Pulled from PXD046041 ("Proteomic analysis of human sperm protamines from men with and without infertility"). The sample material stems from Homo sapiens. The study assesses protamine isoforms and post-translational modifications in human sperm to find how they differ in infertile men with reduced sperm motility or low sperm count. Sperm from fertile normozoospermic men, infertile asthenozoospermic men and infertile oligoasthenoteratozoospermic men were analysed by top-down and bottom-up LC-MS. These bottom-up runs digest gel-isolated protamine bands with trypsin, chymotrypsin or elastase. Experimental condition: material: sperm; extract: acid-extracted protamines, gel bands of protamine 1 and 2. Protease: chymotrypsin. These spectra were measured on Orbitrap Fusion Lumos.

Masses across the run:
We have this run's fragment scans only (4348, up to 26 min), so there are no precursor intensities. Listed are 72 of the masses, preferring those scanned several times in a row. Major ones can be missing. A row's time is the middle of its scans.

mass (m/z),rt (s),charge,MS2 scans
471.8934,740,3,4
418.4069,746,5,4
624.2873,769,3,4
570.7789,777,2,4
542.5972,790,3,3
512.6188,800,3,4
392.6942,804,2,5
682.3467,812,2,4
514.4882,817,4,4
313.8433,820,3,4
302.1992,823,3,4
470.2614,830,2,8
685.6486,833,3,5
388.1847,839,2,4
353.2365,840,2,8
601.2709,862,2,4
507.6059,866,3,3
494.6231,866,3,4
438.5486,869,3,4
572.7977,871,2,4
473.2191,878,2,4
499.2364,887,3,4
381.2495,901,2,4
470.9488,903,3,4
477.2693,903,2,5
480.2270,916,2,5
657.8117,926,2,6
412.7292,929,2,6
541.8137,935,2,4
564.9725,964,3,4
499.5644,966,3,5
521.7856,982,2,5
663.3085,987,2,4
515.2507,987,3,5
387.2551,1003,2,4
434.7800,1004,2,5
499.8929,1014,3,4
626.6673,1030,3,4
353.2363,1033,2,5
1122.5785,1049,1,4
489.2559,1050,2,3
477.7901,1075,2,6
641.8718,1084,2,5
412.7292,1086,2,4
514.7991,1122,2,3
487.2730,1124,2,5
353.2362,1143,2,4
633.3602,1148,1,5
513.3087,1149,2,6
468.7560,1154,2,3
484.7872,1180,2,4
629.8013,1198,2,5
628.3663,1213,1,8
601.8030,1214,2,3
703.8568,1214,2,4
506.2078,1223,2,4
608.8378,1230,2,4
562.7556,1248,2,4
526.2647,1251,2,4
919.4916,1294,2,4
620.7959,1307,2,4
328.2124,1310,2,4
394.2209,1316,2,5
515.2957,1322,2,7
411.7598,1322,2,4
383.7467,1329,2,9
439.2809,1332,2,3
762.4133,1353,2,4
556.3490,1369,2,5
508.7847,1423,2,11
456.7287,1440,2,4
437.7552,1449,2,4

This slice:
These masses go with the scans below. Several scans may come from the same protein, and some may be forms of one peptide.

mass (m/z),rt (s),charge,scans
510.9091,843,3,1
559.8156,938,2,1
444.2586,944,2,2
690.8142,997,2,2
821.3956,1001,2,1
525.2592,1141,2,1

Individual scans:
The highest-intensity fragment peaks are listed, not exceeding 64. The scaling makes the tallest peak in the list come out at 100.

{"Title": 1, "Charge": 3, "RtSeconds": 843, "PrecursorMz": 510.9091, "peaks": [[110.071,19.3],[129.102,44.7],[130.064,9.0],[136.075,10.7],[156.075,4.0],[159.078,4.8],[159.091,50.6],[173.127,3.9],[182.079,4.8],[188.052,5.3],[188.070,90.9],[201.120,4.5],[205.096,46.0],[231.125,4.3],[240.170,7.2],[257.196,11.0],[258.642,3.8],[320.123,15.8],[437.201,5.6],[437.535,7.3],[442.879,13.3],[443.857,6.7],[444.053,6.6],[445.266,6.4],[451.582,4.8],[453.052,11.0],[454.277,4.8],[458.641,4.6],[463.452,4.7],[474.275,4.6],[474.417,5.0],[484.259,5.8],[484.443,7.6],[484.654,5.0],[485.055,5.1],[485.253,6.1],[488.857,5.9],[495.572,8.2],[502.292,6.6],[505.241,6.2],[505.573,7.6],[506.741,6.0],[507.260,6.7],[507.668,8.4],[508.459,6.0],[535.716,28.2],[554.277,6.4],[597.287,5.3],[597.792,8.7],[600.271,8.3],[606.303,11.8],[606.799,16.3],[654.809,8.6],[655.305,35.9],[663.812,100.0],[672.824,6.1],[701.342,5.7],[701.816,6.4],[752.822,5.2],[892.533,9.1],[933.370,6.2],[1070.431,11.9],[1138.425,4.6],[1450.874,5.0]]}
Candidate: KKHC(cam)EGRDLSDW (strong, 90%)
Peak annotations:
b11^2	663.812
imm(W)	159.091
y1	205.096
b2^2	129.102
b11-NH3^2	655.305
imm(H)	110.071
b10^2 M+1	606.799
y2	320.123
b10^2	606.303
b2	257.196
b10-NH3^2	597.792
b11-H2O^2	654.809
b2-NH3	240.170
y11^2	701.816
b10-H2O^2	597.287

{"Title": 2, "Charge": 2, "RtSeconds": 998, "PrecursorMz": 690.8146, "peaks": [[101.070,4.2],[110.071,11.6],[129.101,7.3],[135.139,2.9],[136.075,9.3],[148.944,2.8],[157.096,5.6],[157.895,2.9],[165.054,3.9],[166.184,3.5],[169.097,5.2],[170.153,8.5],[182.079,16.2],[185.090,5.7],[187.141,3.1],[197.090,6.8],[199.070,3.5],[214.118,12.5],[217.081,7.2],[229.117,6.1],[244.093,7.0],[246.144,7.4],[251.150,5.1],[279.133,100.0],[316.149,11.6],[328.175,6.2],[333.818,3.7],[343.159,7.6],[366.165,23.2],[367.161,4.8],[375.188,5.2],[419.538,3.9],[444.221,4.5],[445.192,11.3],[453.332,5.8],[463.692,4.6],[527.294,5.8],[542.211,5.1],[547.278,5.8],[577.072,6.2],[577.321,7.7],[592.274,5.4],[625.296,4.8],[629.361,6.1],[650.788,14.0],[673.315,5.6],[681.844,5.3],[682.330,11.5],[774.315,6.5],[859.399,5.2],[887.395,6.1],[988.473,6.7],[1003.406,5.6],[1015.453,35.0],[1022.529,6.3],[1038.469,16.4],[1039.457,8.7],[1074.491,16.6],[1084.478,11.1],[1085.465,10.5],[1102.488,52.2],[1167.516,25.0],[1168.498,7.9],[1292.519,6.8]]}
Candidate: VNEN(deam)C(cam)RLQSPY (very strong, 98%)
Peak annotations:
y2	279.133
b9	1102.488
b8	1015.453
y9	1167.516
y3	366.165
a9	1074.491
y8	1038.469
y1	182.079
b2	214.118
b9-H2O	1084.478
b9-NH3	1085.465
imm(Y)	136.075
b3	343.159
NE internal	244.093
b2-NH3	197.090
b6	774.315
b7	887.395
SP internal	185.090
SP-CO internal	157.096
a7	859.399
imm(Q)	101.070

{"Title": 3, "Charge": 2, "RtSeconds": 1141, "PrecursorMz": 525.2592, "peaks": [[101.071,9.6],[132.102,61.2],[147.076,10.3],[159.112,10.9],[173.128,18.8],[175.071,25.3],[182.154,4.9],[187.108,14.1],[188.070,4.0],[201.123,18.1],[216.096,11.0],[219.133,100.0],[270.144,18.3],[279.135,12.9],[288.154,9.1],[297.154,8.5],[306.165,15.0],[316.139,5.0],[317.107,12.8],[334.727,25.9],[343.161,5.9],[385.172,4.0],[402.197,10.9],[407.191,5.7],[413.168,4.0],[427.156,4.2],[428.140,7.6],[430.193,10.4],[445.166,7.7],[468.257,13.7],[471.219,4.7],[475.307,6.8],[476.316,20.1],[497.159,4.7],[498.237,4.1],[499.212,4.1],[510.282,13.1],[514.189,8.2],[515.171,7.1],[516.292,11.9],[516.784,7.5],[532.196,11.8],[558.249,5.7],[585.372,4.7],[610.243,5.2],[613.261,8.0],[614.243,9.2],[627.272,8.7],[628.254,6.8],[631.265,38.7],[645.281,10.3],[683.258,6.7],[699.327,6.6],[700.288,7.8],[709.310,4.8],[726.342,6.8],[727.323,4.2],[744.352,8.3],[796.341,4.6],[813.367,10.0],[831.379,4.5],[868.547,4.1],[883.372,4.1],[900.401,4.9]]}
Candidate: VSQSNDLSSL (very strong, 99%)
Peak annotations:
y2	219.133
y1	132.102
b6	631.265
SS internal	175.071
y2-H2O	201.123
y3	306.165
b2	187.108
SND internal	317.107
SQ internal	216.096
b4	402.197
a2	159.112
SNDL internal	430.193
SS-CO internal	147.076
b8-H2O	813.367
imm(Q)	101.071
b6-NH3	614.243
y3-H2O	288.154
b3-H2O	297.154
b7	744.352
b6-H2O	613.261
QSND internal	445.166
b7-H2O	726.342
NDL internal	343.161
b9-H2O	900.401
b8	831.379
b7-NH3	727.323
b5-NH3	499.212
b4-NH3	385.172

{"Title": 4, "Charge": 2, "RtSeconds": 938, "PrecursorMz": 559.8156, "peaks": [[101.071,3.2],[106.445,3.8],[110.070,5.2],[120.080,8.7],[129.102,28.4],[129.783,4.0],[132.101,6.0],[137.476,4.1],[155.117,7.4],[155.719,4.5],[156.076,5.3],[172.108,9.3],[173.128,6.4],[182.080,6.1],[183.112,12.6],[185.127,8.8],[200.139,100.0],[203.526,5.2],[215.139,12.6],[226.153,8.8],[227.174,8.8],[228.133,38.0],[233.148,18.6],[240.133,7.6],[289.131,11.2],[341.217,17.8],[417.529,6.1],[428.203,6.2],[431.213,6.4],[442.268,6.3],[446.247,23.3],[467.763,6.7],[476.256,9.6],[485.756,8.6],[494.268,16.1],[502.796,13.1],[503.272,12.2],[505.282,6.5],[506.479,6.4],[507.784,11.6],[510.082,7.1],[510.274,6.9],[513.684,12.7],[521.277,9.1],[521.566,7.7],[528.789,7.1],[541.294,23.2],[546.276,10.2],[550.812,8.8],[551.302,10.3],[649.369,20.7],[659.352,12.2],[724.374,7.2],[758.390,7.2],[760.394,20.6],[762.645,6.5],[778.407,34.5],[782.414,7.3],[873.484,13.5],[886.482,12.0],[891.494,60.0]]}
Candidate: NLLEKC(cam)KTL (very strong, 99%)
Peak annotations:
a2	200.139
y7	891.494
b2	228.133
y6	778.407
y7^2	446.247
y5	649.369
y6-H2O	760.394
y2	233.148
b3	341.217
b8^2	494.268
y7-H2O	873.484
y8^2	502.796
y2-H2O	215.139
y4-H2O	503.272
b7	886.482
KC(cam) internal	289.131
prec-NH3^2	551.302
y4	521.277
prec-H2O^2	550.812
LL internal	227.174
b8-NH3^2	485.756
b6	758.390
y1	132.101

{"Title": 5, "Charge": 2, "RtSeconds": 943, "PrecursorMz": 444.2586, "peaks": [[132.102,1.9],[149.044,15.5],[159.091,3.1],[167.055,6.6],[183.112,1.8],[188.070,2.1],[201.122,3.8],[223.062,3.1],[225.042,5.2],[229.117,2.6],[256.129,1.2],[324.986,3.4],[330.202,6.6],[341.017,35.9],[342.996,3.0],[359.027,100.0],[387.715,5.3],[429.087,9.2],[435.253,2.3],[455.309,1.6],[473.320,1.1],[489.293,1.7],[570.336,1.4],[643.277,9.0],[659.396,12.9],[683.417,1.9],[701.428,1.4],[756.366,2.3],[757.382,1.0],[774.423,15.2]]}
Candidate: LDRKGLW (moderate, 65%); LDGIRKW (very weak, 10%)
Another sequence also explains some of the peaks.
Peak annotations for the leading candidate:
y6	774.423
y5	659.396
y5^2	330.202
y6^2	387.715
a2	201.122
imm(W)	159.091
b2	229.117
prec-H2O^2	435.253
b6	683.417
RKGL internal	455.309
b5	570.336

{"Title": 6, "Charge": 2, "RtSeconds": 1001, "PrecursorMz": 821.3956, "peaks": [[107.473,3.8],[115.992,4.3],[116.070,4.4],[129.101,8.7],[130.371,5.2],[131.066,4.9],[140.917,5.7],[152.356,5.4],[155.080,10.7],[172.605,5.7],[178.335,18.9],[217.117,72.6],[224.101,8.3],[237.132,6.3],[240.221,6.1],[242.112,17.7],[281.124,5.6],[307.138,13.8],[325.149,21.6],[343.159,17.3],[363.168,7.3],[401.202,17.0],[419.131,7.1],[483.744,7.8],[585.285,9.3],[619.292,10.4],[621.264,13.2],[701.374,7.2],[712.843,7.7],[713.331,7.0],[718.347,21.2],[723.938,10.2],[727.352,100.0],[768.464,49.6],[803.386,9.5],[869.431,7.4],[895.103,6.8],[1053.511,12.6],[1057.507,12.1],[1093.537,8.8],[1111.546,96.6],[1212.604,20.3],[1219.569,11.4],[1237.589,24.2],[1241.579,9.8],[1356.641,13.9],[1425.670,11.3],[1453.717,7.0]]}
Candidate: STPGSTPSRWPSPSPT (very strong, 99%)
Peak annotations:
y14^2	727.352
y10	1111.546
y2	217.117
b4-H2O	325.149
y14-H2O^2	718.347
y11	1212.604
PGS internal	242.112
b4	343.159
y4	401.202
y13	1356.641
b10	1057.507
b14	1425.670
PG internal	155.080
b12	1241.579
y6	585.285
y10-H2O	1093.537
PGS-H2O internal	224.101
b14^2	713.331
y14	1453.717

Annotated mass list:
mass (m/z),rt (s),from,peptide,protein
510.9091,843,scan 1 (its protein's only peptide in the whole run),KKHC(cam)EGRDLSDW,LYZL2 (rests on one peptide)
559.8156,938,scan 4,NLLEKC(cam)KTL,SPACA9
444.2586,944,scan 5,LDRKGLW (uncertain),-
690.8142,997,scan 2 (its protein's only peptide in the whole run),VNEN(deam)C(cam)RLQSPY,CBY2 (rests on one peptide)
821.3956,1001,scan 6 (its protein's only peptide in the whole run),STPGSTPSRWPSPSPT,MENT (rests on one peptide)
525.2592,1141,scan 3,VSQSNDLSSL,SPACA9

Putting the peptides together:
- Scans 3 and 4: 2 peptides of Sperm acrosome-associated protein 9 (SPACA9, Q96E40). These scans cover residues 95-113 of its 222 residues.